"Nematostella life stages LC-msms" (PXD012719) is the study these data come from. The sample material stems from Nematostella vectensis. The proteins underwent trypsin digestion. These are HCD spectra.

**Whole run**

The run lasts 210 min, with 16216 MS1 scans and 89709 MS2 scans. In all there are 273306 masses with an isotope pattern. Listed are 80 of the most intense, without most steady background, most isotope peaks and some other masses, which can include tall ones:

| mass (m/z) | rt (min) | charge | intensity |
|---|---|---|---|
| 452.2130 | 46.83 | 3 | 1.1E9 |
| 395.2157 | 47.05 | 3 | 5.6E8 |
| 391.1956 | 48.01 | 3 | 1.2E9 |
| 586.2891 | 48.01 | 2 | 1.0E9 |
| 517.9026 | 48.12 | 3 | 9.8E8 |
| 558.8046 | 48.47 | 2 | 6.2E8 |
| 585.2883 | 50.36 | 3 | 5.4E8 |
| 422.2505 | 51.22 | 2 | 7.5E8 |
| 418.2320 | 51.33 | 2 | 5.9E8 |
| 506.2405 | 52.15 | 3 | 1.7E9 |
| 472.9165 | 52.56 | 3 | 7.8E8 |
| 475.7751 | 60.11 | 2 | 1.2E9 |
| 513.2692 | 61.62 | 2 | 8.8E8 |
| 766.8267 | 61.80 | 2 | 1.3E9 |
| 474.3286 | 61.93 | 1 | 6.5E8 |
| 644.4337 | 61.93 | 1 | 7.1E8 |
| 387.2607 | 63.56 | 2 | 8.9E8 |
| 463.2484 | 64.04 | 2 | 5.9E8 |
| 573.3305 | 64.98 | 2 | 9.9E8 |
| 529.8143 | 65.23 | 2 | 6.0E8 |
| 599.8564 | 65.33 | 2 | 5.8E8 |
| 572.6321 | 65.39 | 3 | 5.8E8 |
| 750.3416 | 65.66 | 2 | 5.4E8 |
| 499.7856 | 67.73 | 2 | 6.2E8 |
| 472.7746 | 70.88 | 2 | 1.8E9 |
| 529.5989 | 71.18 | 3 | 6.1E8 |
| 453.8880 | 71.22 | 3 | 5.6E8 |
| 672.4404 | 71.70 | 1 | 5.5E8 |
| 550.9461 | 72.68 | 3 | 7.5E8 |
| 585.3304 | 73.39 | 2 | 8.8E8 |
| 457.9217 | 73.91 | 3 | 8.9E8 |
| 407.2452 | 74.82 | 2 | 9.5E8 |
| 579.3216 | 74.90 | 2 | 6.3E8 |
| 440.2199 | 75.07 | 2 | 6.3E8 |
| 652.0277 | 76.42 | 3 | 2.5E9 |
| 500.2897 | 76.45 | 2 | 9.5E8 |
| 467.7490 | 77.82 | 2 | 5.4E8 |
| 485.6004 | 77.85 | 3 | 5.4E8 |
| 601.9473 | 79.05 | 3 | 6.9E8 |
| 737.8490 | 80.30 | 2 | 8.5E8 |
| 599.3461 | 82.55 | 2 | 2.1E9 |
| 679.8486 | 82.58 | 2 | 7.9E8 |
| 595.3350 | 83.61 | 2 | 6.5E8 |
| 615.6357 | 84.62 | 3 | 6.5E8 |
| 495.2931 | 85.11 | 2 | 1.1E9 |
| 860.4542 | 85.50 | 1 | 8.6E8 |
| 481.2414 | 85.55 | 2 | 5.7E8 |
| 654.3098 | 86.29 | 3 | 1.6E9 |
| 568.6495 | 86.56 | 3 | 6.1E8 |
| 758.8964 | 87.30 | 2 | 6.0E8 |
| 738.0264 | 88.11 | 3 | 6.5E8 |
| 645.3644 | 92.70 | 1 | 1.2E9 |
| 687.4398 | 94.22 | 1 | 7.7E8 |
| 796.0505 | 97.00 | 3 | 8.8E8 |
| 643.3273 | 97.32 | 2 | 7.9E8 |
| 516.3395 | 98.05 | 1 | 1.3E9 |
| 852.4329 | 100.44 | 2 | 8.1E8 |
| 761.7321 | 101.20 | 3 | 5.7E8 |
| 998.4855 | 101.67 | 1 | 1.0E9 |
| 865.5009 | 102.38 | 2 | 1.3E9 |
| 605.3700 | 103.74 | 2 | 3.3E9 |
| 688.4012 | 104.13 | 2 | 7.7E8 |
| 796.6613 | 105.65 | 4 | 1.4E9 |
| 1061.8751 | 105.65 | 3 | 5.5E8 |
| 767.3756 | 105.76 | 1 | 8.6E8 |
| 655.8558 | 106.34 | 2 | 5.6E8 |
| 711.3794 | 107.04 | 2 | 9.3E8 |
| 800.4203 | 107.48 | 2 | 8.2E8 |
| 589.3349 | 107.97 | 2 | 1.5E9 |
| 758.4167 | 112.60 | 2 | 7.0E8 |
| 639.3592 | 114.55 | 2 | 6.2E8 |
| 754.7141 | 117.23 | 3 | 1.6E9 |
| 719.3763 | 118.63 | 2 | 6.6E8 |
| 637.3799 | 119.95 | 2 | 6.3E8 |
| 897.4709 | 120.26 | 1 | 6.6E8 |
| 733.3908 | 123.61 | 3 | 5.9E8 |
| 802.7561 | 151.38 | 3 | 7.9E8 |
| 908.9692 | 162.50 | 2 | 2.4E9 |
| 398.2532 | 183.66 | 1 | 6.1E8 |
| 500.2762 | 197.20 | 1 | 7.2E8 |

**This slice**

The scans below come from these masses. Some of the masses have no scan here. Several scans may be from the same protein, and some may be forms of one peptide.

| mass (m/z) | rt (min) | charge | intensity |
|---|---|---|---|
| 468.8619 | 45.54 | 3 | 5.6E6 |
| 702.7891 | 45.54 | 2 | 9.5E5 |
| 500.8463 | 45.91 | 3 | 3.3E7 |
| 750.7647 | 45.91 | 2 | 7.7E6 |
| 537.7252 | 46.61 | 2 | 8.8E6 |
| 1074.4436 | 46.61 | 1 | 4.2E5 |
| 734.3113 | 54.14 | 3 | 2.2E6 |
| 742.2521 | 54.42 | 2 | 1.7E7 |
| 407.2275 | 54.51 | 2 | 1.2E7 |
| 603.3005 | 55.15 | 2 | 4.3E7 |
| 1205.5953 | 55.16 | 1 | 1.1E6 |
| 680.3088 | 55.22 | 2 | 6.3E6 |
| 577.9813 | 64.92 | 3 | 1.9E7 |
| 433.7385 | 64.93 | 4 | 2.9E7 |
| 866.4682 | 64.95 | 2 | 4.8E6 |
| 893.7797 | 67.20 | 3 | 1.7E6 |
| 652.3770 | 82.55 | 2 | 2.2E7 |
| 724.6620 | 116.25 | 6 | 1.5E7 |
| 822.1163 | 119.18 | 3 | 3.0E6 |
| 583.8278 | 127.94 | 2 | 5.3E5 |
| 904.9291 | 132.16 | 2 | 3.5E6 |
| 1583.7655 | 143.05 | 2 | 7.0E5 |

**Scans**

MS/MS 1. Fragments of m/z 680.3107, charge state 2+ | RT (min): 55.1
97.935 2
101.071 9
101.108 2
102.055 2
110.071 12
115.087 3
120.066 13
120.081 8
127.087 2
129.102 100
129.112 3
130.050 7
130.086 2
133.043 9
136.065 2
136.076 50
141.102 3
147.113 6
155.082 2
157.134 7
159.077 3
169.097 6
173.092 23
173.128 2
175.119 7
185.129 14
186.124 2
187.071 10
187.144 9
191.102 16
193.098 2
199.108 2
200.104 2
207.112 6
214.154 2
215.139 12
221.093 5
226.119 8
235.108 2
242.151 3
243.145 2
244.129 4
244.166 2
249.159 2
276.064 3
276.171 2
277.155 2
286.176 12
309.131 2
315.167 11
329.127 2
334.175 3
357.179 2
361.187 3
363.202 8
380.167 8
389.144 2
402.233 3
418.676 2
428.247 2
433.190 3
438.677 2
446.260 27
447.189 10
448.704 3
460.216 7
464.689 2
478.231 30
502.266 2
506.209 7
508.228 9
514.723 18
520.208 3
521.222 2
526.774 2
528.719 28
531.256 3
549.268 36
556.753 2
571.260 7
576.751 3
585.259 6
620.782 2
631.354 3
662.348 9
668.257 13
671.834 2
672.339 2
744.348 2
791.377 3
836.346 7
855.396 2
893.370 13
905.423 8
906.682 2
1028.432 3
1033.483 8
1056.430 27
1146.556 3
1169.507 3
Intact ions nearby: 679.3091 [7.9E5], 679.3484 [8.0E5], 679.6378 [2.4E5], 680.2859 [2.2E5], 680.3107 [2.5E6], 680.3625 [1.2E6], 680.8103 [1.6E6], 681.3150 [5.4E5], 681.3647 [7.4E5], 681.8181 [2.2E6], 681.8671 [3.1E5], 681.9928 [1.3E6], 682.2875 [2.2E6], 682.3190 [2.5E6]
Suggested sequence: GNHAQC(cam)PAGYLAT
Conf.: secure
Peak assignments: y1+ 120.066, y2+ 191.102, b3+ 309.131, b4+ 380.167, b5+ 508.228, b6+ 668.257, b8+ 836.346, b8++ 418.676, b9+ 893.370, b9++ 447.189, b10+ 1056.430, b10++ 528.719, b11+ 1169.507, b11++ 585.259, b12++ 620.782, y1-H2O+ 102.055, y2-H2O+ 173.092, y3-H2O+ 286.176, y10-H2O+ 1033.483, b9-NH3++ 438.677, b10-NH3++ 520.208, b11-NH3++ 576.751, a10+ 1028.432, int(PAG) 226.119, int(C(cam)PA) 329.127, int(GYL) 334.175, int(PAGYL) 502.266, immonium Q 101.071, immonium H 110.071, immonium C(cam) 133.043, immonium Y 136.076

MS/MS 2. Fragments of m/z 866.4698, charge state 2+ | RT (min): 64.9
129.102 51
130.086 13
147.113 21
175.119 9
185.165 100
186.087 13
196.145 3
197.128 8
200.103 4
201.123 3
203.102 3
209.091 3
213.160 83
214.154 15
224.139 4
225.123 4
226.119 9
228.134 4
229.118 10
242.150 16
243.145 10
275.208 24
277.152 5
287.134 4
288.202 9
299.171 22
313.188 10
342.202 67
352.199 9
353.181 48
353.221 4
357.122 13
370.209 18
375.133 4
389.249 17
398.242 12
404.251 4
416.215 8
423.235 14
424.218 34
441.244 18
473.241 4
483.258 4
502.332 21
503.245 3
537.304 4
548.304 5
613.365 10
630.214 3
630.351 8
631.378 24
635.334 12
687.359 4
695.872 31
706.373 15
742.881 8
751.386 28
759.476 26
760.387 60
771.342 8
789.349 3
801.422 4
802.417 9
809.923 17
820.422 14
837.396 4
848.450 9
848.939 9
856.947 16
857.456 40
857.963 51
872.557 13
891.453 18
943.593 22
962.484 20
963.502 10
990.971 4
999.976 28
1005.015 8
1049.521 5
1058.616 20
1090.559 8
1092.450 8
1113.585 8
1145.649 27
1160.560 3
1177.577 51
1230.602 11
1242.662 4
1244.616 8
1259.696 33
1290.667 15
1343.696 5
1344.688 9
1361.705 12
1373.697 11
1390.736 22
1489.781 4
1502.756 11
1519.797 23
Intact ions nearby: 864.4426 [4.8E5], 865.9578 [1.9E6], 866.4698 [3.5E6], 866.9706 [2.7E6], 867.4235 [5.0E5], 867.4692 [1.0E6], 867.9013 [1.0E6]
Suggested sequence: LVEMNSDALKELNKK
Conf.: secure
Peak assignments: y1+ 147.113, y2+ 275.208, y3+ 389.249, y4+ 502.332, y5+ 631.378, y6+ 759.476, y7+ 872.557, y8+ 943.593, y9+ 1058.616, y10+ 1145.649, y11+ 1259.696, y11++ 630.351, y12+ 1390.736, y12++ 695.872, y13++ 760.387, y14++ 809.923, b2+ 213.160, b3+ 342.202, b4+ 473.241, b7+ 789.349, b11+ 1230.602, b12+ 1343.696, y1-H2O+ 129.102, y1-NH3+ 130.086, y5-H2O+ 613.365, y11-NH3+ 1242.662, y12-NH3+ 1373.697, y12-NH3++ 687.359, y13-NH3+ 1502.756, y13-H2O++ 751.386, y14-NH3++ 801.422, b7-H2O+ 771.342, a2+ 185.165, prec-H2O++ 857.456, prec-NH3++ 857.963, int(VE-CO) 201.123, int(LN) 228.134, int(VE) 229.118, int(NK) 243.145, int(EMN-H2O) 357.122, int(EMN) 375.133

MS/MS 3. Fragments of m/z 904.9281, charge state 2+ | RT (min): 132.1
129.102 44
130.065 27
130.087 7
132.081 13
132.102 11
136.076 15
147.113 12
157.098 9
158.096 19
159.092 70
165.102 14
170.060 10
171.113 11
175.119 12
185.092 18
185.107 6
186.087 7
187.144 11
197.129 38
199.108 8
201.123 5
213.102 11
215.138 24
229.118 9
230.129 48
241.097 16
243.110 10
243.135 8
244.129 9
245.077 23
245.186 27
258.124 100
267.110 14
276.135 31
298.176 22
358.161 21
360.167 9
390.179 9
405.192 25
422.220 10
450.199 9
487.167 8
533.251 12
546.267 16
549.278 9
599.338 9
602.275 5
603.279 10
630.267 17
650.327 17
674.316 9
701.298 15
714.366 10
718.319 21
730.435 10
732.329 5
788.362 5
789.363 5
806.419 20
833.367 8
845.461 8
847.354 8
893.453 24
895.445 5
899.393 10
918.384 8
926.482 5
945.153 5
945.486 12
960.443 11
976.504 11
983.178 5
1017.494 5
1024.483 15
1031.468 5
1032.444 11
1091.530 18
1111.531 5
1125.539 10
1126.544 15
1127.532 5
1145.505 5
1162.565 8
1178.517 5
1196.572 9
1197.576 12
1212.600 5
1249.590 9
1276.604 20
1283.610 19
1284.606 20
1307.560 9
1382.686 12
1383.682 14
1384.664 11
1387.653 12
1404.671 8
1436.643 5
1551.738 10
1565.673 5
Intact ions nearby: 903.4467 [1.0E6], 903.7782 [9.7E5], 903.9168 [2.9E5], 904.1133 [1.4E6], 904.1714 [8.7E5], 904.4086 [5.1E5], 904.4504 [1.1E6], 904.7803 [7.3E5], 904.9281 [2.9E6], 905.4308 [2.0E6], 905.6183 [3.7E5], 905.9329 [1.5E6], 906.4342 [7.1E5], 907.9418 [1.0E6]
Suggested sequence: no reliable match

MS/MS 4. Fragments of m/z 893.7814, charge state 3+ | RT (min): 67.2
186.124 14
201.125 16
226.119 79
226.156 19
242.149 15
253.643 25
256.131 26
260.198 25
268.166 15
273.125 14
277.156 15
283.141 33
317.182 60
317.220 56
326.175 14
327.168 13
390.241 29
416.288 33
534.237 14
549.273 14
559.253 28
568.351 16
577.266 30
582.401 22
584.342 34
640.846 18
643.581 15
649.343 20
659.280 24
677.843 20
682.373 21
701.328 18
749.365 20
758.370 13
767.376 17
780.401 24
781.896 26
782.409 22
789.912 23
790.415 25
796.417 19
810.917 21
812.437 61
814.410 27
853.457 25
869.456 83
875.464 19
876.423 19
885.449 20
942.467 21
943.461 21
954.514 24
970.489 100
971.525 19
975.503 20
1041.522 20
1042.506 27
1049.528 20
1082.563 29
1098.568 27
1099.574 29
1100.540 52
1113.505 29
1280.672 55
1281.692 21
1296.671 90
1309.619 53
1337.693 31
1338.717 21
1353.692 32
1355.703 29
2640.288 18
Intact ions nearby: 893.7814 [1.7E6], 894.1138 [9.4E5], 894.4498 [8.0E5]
Suggested sequence: GSQGDKGAIGATGPQGPTGATGPMGPIGP(ox)K as its M+1 isotope
Conf.: favoured
Other candidates: GSQGDKGAIGATGPQGPTGATGPM(ox)GPIGPK as its M+1 isotope (outside chance)
Peak assignments (top candidate): y3+ 317.182, y6+ 584.342, y8+ 812.437, y9+ 869.456, y12+ 1098.568, y14+ 1296.671, y15+ 1353.692, y17++ 789.912, b3+ 273.125, b8+ 701.328, b9+ 814.410, b11+ 942.467, b13+ 1100.540, y2-H2O+ 242.149, b18-H2O++ 781.896, int(TGP) 256.131, int(GPI) 268.166, int(GPQ) 283.141, int(ATGP) 327.168, y17++ 13C 790.415, y12+ 13C 1099.574

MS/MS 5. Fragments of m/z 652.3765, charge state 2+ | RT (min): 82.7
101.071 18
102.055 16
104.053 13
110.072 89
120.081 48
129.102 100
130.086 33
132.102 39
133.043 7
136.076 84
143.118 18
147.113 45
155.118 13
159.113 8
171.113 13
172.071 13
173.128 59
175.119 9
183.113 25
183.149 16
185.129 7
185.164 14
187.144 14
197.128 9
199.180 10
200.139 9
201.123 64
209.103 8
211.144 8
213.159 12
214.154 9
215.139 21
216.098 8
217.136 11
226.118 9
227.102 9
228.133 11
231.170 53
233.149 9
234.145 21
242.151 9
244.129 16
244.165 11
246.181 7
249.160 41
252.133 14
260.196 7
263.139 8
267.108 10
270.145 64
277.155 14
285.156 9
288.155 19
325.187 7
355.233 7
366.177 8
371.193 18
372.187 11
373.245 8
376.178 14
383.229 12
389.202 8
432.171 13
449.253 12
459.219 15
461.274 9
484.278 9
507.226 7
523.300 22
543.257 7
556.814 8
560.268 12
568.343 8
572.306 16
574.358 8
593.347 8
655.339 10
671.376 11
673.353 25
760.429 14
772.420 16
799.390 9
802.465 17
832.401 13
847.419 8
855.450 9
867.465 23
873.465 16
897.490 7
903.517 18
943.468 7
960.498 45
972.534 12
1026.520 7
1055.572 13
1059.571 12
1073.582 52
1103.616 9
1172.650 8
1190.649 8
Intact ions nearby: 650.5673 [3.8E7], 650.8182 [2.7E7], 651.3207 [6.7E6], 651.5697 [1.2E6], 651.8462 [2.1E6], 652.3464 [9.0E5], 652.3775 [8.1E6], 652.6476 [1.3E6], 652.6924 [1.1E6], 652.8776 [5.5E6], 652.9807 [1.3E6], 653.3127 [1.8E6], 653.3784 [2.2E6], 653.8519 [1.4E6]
Suggested sequence: ISSLTSQDKIVL
Conf.: secure
Peak assignments: y1+ 132.102, y2+ 231.170, y7+ 802.465, y8+ 903.517, y11+ 1190.649, b2+ 201.123, b3+ 288.155, b8+ 832.401, b9+ 960.498, b10+ 1073.582, b11+ 1172.650, y2-H2O+ 213.159, b2-H2O+ 183.113, b3-H2O+ 270.145, b4-H2O+ 383.229, b5-H2O+ 484.278, b9-NH3+ 943.468, b10-H2O+ 1055.572, a2+ 173.128, int(QDK) 372.187, int(SSLT) 389.202, int(TSQD) 432.171, int(SQDK) 459.219, immonium Q 101.071

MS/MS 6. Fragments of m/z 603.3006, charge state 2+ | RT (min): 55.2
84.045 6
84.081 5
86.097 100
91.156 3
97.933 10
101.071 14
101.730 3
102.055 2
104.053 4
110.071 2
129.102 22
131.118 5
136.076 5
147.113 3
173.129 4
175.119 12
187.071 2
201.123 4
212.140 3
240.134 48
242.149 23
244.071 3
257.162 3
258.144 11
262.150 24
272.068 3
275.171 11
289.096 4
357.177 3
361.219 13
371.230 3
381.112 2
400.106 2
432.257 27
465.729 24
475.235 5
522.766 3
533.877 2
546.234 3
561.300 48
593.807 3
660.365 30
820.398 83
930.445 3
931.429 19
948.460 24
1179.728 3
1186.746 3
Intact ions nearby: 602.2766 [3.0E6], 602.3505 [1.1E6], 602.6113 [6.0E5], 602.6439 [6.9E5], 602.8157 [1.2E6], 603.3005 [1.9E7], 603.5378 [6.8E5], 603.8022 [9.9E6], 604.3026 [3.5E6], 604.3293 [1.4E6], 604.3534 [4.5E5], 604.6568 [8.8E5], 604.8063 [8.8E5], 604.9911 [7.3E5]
Suggested sequence: GSLQC(cam)VEAVSR
Conf.: secure
Peak assignments: y1+ 175.119, y2+ 262.150, y3+ 361.219, y4+ 432.257, y5+ 561.300, y6+ 660.365, y7+ 820.398, y8+ 948.460, b3+ 258.144, b5+ 546.234, y8-H2O+ 930.445, y8-NH3+ 931.429, y8-H2O++ 465.729, y9-NH3++ 522.766, b3-H2O+ 240.134, int(SL-CO) 173.129, int(SL) 201.123, int(LQ) 242.149, int(QC(cam)) 289.096, immonium E-H2O 84.045, immonium L/I 86.097, immonium Q 101.071, immonium E 102.055

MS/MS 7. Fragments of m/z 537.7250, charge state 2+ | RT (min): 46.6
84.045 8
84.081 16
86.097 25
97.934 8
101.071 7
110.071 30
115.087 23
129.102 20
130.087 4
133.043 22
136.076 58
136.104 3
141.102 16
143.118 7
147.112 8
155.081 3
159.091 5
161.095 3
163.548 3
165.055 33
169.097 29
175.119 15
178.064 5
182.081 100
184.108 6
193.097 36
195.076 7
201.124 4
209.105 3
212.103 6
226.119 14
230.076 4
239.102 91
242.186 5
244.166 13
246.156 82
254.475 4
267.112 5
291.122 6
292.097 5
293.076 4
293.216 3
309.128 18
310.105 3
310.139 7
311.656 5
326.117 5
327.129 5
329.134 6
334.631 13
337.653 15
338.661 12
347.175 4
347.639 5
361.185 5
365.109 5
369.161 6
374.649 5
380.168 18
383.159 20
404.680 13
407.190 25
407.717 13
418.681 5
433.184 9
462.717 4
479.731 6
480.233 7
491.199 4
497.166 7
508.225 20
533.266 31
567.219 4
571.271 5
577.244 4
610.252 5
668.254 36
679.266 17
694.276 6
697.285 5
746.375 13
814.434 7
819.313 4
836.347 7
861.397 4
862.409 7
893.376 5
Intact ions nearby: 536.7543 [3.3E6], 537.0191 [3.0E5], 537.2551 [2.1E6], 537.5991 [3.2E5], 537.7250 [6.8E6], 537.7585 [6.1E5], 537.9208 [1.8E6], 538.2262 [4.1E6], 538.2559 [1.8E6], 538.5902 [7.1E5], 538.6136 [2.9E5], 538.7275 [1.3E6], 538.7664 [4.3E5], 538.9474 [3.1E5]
Against scan 1, the neutral mass is about 285.17 Da lighter. Recurring here: scan 1's b3+, b4+, b5+, b6+, b8+, b8++ and b9+.
Suggested sequence: GNHAQC(cam)PAGY
Conf.: secure
Peak assignments: y1+ 182.081, y2+ 239.102, y3+ 310.139, y4+ 407.190, y5+ 567.219, b3+ 309.128, b4+ 380.168, b5+ 508.225, b6+ 668.254, b6++ 334.631, b7++ 383.159, b8+ 836.347, b8++ 418.681, b9+ 893.376, b3-H2O+ 291.122, b5-NH3+ 491.199, b6-NH3++ 326.117, b7-NH3++ 374.649, b8-NH3+ 819.313, a5+ 480.233, int(PA-CO) 141.102, int(PA) 169.097, int(HA) 209.105, int(PAG) 226.119, immonium Q-NH3 84.045, immonium Q 101.071, immonium H 110.071, immonium C(cam) 133.043, immonium Y 136.076

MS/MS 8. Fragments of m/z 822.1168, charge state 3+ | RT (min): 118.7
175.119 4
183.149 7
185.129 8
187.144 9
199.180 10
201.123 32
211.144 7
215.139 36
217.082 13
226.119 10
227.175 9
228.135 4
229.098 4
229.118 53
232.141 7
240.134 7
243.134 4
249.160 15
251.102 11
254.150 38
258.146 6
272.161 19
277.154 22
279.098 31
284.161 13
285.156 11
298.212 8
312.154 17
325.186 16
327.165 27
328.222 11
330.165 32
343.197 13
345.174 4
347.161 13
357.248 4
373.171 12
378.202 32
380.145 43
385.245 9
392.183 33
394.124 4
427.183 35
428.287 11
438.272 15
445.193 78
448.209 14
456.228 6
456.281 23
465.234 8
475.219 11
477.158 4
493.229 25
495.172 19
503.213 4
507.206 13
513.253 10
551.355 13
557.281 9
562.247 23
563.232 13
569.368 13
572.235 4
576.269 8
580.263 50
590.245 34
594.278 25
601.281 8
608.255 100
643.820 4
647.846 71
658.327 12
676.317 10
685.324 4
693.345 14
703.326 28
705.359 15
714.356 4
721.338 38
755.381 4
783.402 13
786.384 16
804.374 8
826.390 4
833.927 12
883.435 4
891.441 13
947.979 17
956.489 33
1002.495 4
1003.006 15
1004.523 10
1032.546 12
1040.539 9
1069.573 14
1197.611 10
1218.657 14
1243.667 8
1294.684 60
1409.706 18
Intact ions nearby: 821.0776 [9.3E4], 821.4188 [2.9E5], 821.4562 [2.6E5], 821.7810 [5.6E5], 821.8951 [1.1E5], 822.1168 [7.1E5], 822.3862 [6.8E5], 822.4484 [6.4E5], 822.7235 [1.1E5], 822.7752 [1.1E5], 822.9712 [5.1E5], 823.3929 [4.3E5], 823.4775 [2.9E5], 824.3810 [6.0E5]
Suggested sequence: GTLIAILDTGVDPGALGLQTTSHGR as its M+1 isotope
Conf.: secure
Peak assignments: y1+ 175.119, y2+ 232.141, y4+ 456.228, y5+ 557.281, y6+ 658.327, y7+ 786.384, y9+ 956.489, y10+ 1069.573, y13+ 1294.684, y13++ 647.846, y14+ 1409.706, y14++ 705.359, y16++ 783.402, y17++ 833.927, y18++ 891.441, y19++ 947.979, y20++ 1004.523, b3+ 272.161, b4+ 385.245, b5+ 456.281, b6+ 569.368, b3-H2O+ 254.150, b5-H2O+ 438.272, b6-H2O+ 551.355, a4+ 357.248, a5+ 428.287, int(PGA) 226.119, int(TGV-H2O) 240.134, int(TGV) 258.146, int(LIA) 298.212, int(VDP) 312.154, int(LQT-H2O) 325.186, int(TLI) 328.222, int(LDT) 330.165, int(LQT) 343.197, int(DTGV) 373.171

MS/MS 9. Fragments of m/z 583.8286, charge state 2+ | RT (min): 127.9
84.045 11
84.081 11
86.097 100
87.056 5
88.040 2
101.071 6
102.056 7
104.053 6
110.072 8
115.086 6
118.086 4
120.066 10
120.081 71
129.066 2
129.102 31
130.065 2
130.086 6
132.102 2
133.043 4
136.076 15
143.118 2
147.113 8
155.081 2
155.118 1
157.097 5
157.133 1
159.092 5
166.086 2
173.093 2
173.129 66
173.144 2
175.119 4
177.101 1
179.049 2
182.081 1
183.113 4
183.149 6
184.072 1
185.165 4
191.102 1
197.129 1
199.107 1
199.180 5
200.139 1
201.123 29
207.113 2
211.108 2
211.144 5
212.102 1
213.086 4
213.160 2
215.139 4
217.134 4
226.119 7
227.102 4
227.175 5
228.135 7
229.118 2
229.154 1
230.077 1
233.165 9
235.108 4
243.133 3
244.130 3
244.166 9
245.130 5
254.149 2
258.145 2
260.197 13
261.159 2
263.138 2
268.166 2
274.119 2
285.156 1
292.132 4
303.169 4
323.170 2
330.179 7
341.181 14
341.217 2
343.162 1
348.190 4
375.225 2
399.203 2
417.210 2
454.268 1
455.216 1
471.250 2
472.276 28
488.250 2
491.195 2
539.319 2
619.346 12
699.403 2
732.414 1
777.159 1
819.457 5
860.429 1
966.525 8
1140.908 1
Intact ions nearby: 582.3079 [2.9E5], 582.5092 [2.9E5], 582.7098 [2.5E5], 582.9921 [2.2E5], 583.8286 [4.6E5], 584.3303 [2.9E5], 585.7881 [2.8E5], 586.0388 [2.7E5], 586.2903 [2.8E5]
Suggested sequence: SLFSLFPDKL
Conf.: secure
Peak assignments: y1+ 132.102, y2+ 260.197, y3+ 375.225, y4+ 472.276, y5+ 619.346, y7+ 819.457, y8+ 966.525, b2+ 201.123, b3+ 348.190, y4-H2O+ 454.268, b2-H2O+ 183.113, b3-H2O+ 330.179, b4-H2O+ 417.210, a2+ 173.129, int(FS-CO) 207.113, int(PD) 213.086, int(FP-CO) 217.134, int(LF-CO) 233.165, int(FS) 235.108, int(DK) 244.130, int(FP) 245.130, int(LF) 261.159, int(PDK) 341.181, int(FPDK) 488.250, immonium K-NH3 84.081, immonium L/I 86.097, immonium D 88.040, immonium F 120.081

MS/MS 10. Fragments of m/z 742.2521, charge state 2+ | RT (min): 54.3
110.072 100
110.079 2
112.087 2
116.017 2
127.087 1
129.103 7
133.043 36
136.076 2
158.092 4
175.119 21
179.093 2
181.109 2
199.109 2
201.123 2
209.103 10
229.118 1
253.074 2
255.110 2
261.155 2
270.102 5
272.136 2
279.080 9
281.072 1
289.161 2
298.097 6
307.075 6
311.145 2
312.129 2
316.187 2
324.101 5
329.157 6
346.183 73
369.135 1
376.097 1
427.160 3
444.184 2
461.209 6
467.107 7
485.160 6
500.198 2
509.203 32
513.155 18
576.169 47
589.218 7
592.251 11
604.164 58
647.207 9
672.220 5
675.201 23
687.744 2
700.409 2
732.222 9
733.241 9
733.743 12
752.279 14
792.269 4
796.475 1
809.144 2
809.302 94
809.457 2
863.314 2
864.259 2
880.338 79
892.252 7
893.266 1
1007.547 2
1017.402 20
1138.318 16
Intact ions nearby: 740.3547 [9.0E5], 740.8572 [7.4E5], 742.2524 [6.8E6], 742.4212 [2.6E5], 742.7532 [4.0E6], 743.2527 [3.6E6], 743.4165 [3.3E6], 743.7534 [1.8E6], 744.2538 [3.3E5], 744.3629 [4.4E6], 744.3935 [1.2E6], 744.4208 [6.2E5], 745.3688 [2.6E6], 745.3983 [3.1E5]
Suggested sequence: C(pyrocam)YC(cam)HAGC(cam)MDGNR
Conf.: favoured
Peak assignments: y1+ 175.119, y2+ 289.161, y3+ 346.183, y4+ 461.209, y5+ 592.251, y6+ 752.279, y7+ 809.302, y8+ 880.338, y9+ 1017.402, y9++ 509.203, y10++ 589.218, b2+ 307.075, b3+ 467.107, b4+ 604.164, b5+ 675.201, b6+ 732.222, b7+ 892.252, b9+ 1138.318, y1-NH3+ 158.092, y2-NH3+ 272.136, y3-NH3+ 329.157, y4-NH3+ 444.184, y7-NH3+ 792.269, y8-NH3+ 863.314, y9-H2O++ 500.198, a1+ 116.017, a2+ 279.080, a4+ 576.169, a5+ 647.207, a7+ 864.259, prec-H2O++ 733.241, prec-NH3++ 733.743, int(HA-CO) 181.109, int(HA) 209.103, int(C(cam)H-CO) 270.102, int(C(cam)H) 298.097, int(YC(cam)) 324.101, int(C(cam)HA) 369.135, immonium H 110.072, immonium R-NH3 112.087, immonium C(cam) 133.043, immonium Y 136.076

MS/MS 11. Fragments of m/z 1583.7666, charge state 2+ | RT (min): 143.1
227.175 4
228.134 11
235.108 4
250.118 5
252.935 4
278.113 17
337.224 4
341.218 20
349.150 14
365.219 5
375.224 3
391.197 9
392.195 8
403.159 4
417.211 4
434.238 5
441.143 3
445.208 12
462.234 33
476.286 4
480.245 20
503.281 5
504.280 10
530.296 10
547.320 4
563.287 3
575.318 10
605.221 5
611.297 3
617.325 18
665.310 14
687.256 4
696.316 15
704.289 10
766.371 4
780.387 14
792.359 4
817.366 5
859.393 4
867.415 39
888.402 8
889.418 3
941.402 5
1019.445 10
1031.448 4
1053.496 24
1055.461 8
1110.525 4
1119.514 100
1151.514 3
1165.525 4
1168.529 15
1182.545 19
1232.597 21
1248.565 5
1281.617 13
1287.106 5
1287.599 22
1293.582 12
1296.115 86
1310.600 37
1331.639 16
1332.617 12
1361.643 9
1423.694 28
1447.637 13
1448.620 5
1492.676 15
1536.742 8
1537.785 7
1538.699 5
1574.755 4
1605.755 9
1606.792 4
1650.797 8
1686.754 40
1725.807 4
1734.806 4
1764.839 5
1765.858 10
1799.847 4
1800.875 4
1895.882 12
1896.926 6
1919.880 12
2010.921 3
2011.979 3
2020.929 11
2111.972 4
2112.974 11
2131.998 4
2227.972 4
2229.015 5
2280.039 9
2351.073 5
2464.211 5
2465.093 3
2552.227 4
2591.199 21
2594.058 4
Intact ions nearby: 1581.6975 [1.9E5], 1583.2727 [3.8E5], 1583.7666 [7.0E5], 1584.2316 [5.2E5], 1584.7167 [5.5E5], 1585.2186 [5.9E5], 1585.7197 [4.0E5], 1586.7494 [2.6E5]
Suggested sequence: ILNYAPGPLDTDMNNIIQEWSYNQEVK as its M+1 isotope
Conf.: secure
Peak assignments: y3+ 375.224, y4+ 503.281, y5+ 617.325, y6+ 780.387, y7+ 867.415, y8+ 1053.496, y9+ 1182.545, y10+ 1310.600, y11+ 1423.694, y13+ 1650.797, y14+ 1764.839, y15+ 1895.882, y16+ 2010.921, y17+ 2111.972, y22+ 2591.199, y22++ 1296.115, y23++ 1331.639, b2+ 227.175, b3+ 341.218, b4+ 504.280, b5+ 575.318, y9-NH3+ 1165.525, y10-NH3+ 1293.582, y22-H2O++ 1287.106, y22-NH3++ 1287.599, b16-NH3+ 1725.807, a4+ 476.286, a5+ 547.320, prec-NH3++ 1574.755, int(NYA) 349.150, int(PGPL) 365.219, int(LNY) 391.197, int(EWS) 403.159, int(LNYA) 462.234, int(PGPLD) 480.245, y17+ 13C 2112.974

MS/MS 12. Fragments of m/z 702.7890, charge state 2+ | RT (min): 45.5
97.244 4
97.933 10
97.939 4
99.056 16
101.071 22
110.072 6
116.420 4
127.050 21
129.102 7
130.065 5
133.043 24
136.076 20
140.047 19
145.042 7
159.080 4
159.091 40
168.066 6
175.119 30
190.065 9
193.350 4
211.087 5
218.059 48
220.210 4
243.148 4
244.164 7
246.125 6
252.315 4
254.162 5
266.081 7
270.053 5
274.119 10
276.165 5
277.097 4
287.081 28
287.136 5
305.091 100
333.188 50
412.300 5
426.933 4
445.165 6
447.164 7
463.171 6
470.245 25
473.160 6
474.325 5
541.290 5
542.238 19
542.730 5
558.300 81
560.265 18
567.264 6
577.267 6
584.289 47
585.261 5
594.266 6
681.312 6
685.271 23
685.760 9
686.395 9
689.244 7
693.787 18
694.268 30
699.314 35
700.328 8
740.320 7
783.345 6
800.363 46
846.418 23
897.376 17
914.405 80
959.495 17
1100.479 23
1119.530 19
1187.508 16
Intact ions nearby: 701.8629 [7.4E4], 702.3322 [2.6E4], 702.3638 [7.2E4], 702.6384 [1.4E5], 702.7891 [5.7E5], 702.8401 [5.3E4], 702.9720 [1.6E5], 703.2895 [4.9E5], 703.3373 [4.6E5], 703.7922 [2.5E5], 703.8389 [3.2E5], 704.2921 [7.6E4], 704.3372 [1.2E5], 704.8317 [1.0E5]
Suggested sequence: C(cam)GSWNTDNHGTR
Conf.: secure
Peak assignments: y1+ 175.119, y2+ 276.165, y3+ 333.188, y4+ 470.245, y5+ 584.289, y6+ 699.314, y7+ 800.363, y8+ 914.405, y9+ 1100.479, y10+ 1187.508, y10++ 594.266, b2+ 218.059, b3+ 305.091, y5-NH3+ 567.264, y6-H2O+ 681.312, y7-NH3+ 783.345, y8-NH3+ 897.376, y9-NH3++ 542.238, y10-H2O++ 585.261, b3-H2O+ 287.081, b4-H2O+ 473.160, a1+ 133.043, a2+ 190.065, a3+ 277.097, prec-H2O++ 693.787, prec-NH3++ 694.268, int(SW-CO) 246.125, int(SW) 274.119, int(NTDN) 445.165, immonium H 110.072, immonium W 159.091

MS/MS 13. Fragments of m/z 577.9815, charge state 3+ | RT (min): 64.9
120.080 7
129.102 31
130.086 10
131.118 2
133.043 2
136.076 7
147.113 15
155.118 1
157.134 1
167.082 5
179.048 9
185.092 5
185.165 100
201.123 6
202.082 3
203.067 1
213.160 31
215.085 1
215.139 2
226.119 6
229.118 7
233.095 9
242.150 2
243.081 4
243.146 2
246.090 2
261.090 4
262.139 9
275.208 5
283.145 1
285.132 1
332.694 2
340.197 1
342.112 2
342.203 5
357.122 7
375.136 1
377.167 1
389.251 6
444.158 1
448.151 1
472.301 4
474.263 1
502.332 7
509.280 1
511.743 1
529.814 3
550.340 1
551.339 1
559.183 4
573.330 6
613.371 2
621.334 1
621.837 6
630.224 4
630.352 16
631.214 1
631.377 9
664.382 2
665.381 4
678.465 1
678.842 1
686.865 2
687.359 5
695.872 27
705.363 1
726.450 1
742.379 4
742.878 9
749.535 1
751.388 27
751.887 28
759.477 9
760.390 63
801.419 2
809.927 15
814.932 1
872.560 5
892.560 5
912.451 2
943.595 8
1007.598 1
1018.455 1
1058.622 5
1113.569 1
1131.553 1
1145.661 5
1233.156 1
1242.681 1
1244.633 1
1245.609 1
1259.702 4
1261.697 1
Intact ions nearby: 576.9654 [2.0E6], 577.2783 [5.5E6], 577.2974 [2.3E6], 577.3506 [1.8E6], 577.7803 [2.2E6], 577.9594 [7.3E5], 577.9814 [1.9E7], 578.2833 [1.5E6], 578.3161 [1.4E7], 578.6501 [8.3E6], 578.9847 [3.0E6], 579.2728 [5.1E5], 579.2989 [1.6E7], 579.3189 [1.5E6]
The same neutral mass as scan 2, in a different charge state and at about the same time. Recurring here: scan 2's y8+, y9+, y10+, y11+, y11++, y12++, y13++ and y14++.
Suggested sequence: LVEMNSDALKELNKK
Conf.: secure
Peak assignments: y1+ 147.113, y2+ 275.208, y3+ 389.251, y4+ 502.332, y5+ 631.377, y6+ 759.477, y7+ 872.560, y8+ 943.595, y8++ 472.301, y9+ 1058.622, y9++ 529.814, y10+ 1145.661, y10++ 573.330, y11+ 1259.702, y11++ 630.352, y12++ 695.872, y13++ 760.390, y14++ 809.927, b2+ 213.160, b3+ 342.203, y1-H2O+ 129.102, y1-NH3+ 130.086, y5-H2O+ 613.371, y11-NH3+ 1242.681, y11-NH3++ 621.837, y12-H2O++ 686.865, y12-NH3++ 687.359, y13-H2O++ 751.388, y13-NH3++ 751.887, y14-NH3++ 801.419, a2+ 185.165, int(VE-CO) 201.123, int(NS) 202.082, int(SD) 203.067, int(VE) 229.118, int(EM-CO) 233.095, int(EM-H2O) 243.081, int(NK) 243.146, int(MN) 246.090, int(EM) 261.090, int(EMN-H2O) 357.122, int(EMN) 375.136, int(MNSD) 448.151

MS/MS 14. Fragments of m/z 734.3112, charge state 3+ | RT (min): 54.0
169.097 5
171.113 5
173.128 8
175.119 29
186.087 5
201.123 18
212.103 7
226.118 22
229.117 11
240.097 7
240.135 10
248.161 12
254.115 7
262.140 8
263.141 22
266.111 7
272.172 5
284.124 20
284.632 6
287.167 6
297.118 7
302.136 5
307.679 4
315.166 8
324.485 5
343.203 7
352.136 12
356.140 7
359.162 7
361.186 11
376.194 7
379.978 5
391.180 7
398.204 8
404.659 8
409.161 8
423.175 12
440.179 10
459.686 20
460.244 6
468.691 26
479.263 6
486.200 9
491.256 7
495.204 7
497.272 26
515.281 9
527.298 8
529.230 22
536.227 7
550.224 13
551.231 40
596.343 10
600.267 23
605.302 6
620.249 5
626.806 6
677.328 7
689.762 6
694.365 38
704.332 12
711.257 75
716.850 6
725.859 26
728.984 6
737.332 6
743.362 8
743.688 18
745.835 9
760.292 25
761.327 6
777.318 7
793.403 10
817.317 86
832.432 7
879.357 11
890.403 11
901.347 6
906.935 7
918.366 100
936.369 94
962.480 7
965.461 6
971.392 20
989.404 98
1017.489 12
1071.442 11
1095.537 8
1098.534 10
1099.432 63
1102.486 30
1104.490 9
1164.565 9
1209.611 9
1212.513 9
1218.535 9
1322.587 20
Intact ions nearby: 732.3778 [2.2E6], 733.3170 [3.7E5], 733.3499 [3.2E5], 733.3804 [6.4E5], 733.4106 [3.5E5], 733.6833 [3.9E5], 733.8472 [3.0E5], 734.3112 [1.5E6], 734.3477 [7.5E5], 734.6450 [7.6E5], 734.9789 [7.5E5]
Suggested sequence: (carb)-GNHAQC(cam)PAGYLATGC(cam)AC(cam)GHR
Conf.: favoured
Peak assignments: y1+ 175.119, y4+ 529.230, y5+ 600.267, y6+ 760.292, y7+ 817.317, y7++ 409.161, y8+ 918.366, y8++ 459.686, y9+ 989.404, y9++ 495.204, y10+ 1102.486, y12+ 1322.587, y14++ 745.835, b3+ 352.136, b4+ 423.175, b5+ 551.231, b6+ 711.257, b6++ 356.140, b7++ 404.659, b8+ 879.357, b8++ 440.179, b9+ 936.369, b9++ 468.691, b10+ 1099.432, b10++ 550.224, b11+ 1212.513, y8-NH3+ 901.347, y9-H2O+ 971.392, y9-H2O++ 486.200, y14-NH3++ 737.332, a10+ 1071.442, int(PA) 169.097, int(PAG) 226.118

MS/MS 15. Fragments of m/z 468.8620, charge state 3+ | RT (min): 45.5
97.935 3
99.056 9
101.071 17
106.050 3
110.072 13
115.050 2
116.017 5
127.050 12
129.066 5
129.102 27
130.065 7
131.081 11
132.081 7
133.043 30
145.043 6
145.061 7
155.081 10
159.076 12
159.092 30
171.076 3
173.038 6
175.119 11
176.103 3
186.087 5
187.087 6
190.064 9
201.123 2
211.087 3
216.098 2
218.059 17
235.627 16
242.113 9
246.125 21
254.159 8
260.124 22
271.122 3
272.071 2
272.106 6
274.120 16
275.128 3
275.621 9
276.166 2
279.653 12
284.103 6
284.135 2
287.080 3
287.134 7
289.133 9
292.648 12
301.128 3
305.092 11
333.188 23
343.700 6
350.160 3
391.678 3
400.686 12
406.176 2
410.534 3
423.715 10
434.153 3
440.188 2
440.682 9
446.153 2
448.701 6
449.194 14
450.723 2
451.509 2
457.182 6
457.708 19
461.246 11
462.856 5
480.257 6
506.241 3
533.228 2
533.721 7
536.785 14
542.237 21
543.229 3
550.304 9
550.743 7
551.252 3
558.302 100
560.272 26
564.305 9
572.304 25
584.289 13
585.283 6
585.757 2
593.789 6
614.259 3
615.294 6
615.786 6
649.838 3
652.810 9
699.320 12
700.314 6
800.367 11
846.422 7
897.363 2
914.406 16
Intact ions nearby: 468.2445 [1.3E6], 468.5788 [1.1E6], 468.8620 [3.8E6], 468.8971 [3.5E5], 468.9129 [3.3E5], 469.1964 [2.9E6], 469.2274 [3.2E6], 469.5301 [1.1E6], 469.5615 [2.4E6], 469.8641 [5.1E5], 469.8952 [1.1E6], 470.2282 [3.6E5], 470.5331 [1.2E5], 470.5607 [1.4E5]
Same neutral mass as scan 12, in a different charge state and at about the same time. Recurring here: that scan's b3+, y1+, y2+, y3+, y5+, y6+, y7+ and y8+.
Suggested sequence: C(cam)GSWNTDNHGTR
Conf.: secure
Peak assignments: y1+ 175.119, y2+ 276.166, y3+ 333.188, y4++ 235.627, y5+ 584.289, y5++ 292.648, y6+ 699.320, y6++ 350.160, y7+ 800.367, y7++ 400.686, y8+ 914.406, y8++ 457.708, y9++ 550.743, b2+ 218.059, b3+ 305.092, y5-NH3++ 284.135, y7-H2O++ 391.678, y8-H2O++ 448.701, y8-NH3++ 449.194, y9-NH3++ 542.237, y11-NH3++ 614.259, b3-H2O+ 287.080, a1+ 133.043, a2+ 190.064, prec-H2O+++ 462.856, immonium H 110.072, immonium W 159.092

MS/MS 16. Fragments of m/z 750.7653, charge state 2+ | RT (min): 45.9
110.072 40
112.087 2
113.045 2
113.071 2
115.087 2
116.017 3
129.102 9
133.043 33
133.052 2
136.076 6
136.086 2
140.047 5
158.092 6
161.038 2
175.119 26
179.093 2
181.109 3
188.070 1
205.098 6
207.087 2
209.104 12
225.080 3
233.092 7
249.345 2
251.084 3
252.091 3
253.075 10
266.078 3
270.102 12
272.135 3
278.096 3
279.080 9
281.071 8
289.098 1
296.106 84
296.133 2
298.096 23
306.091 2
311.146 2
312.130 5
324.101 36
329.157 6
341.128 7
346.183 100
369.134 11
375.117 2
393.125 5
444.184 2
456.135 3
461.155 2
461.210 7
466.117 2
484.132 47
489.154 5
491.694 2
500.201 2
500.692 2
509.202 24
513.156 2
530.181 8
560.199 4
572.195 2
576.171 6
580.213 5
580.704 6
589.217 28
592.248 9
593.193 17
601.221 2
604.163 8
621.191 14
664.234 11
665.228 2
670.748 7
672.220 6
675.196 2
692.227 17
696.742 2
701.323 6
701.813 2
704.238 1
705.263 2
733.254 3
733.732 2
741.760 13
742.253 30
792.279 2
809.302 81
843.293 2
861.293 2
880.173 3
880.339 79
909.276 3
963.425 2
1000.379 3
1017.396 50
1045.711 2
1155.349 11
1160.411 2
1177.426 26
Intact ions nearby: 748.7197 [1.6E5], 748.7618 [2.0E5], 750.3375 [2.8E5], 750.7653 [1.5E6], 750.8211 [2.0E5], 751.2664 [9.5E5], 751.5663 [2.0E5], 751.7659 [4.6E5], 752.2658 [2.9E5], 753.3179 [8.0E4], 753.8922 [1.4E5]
Suggested sequence: C(cam)YC(cam)HAGC(cam)MDGNR
Conf.: secure
Peak assignments: y1+ 175.119, y3+ 346.183, y4+ 461.210, y5+ 592.248, y7+ 809.302, y8+ 880.339, y9+ 1017.396, y9++ 509.202, y10+ 1177.426, y10++ 589.217, y11++ 670.748, b2+ 324.101, b3+ 484.132, b4+ 621.191, b5+ 692.227, b7+ 909.276, b9+ 1155.349, y1-NH3+ 158.092, y2-NH3+ 272.135, y3-NH3+ 329.157, y4-NH3+ 444.184, y7-NH3+ 792.279, y9-NH3+ 1000.379, y9-H2O++ 500.201, y9-NH3++ 500.692, y10-NH3+ 1160.411, y10-H2O++ 580.213, y10-NH3++ 580.704, b2-H2O+ 306.091, b3-H2O+ 466.117, a1+ 133.043, a2+ 296.106, a3+ 456.135, a4+ 593.193, a5+ 664.234, prec-H2O++ 741.760, prec-NH3++ 742.253, int(HA-CO) 181.109, int(HA) 209.104, int(C(cam)H-CO) 270.102, int(AGC(cam)) 289.098, int(C(cam)H) 298.096, int(C(cam)HA) 369.134, immonium H 110.072, immonium R-NH3 112.087, immonium Y 136.076

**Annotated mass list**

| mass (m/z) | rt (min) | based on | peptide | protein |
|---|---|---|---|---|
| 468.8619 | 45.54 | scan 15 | C(cam)GSWNTDNHGTR | Uncharacterized protein (A7SE62) |
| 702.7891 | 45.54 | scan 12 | C(cam)GSWNTDNHGTR | Uncharacterized protein (A7SE62) |
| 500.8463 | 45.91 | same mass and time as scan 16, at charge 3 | C(cam)YC(cam)HAGC(cam)MDGNR | Uncharacterized protein (A7SE62) |
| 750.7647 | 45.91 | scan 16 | C(cam)YC(cam)HAGC(cam)MDGNR | Uncharacterized protein (A7SE62) |
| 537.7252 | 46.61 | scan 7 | GNHAQC(cam)PAGY | Uncharacterized protein (A7SE62) |
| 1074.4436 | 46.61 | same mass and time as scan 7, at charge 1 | GNHAQC(cam)PAGY | Uncharacterized protein (A7SE62) |
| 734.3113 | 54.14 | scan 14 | (carb)-GNHAQC(cam)PAGYLATGC(cam)AC(cam)GHR (uncertain) | Uncharacterized protein (A7SE62), if the peptide is right |
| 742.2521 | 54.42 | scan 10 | C(pyrocam)YC(cam)HAGC(cam)MDGNR (uncertain) | Uncharacterized protein (A7SE62), if the peptide is right |
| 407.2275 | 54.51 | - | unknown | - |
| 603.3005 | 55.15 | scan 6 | GSLQC(cam)VEAVSR | Uncharacterized protein (A7SE62) |
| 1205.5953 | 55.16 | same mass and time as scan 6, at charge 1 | GSLQC(cam)VEAVSR | Uncharacterized protein (A7SE62) |
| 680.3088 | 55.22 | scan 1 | GNHAQC(cam)PAGYLAT | Uncharacterized protein (A7SE62) |
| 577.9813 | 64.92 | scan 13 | LVEMNSDALKELNKK | Uncharacterized protein (A7SE62) |
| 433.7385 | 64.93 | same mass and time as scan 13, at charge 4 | LVEMNSDALKELNKK | Uncharacterized protein (A7SE62) |
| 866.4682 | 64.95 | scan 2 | LVEMNSDALKELNKK | Uncharacterized protein (A7SE62) |
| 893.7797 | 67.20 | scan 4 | GSQGDKGAIGATGPQGPTGATGPMGPIGP(ox)K as its M+1 isotope (site uncertain) | Uncharacterized protein (A7SE62) |
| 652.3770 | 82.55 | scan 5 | ISSLTSQDKIVL | Uncharacterized protein (A7SE62) |
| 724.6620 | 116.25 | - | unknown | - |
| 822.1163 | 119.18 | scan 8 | GTLIAILDTGVDPGALGLQTTSHGR as its M+1 isotope | Tripeptidyl-peptidase 2 (A7T1C0) |
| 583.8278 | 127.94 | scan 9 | SLFSLFPDKL | Tripeptidyl-peptidase 2 (A7T1C0) |
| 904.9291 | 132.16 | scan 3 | unknown | - |
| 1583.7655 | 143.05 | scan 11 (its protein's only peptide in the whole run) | ILNYAPGPLDTDMNNIIQEWSYNQEVK as its M+1 isotope | Sepiapterin reductase (A7RQ68) (rests on one peptide) |

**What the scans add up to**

- Scans 1, 2, 4, 5, 6, 7, 12, 13, 15 and 16: 8 peptides of Uncharacterized protein (NEMVEDRAFT_v1g210881, A7SE62). These scans cover residues 38-64, 83-112, 143-166 and 174-197 of its 210 residues. Scans 10 and 14 may belong here too.
- Scans 8 and 9: 2 peptides of Tripeptidyl-peptidase 2 (NEMVEDRAFT_v1g176183, A7T1C0). These scans cover residues 35-59 and 115-124 of its 1039 residues.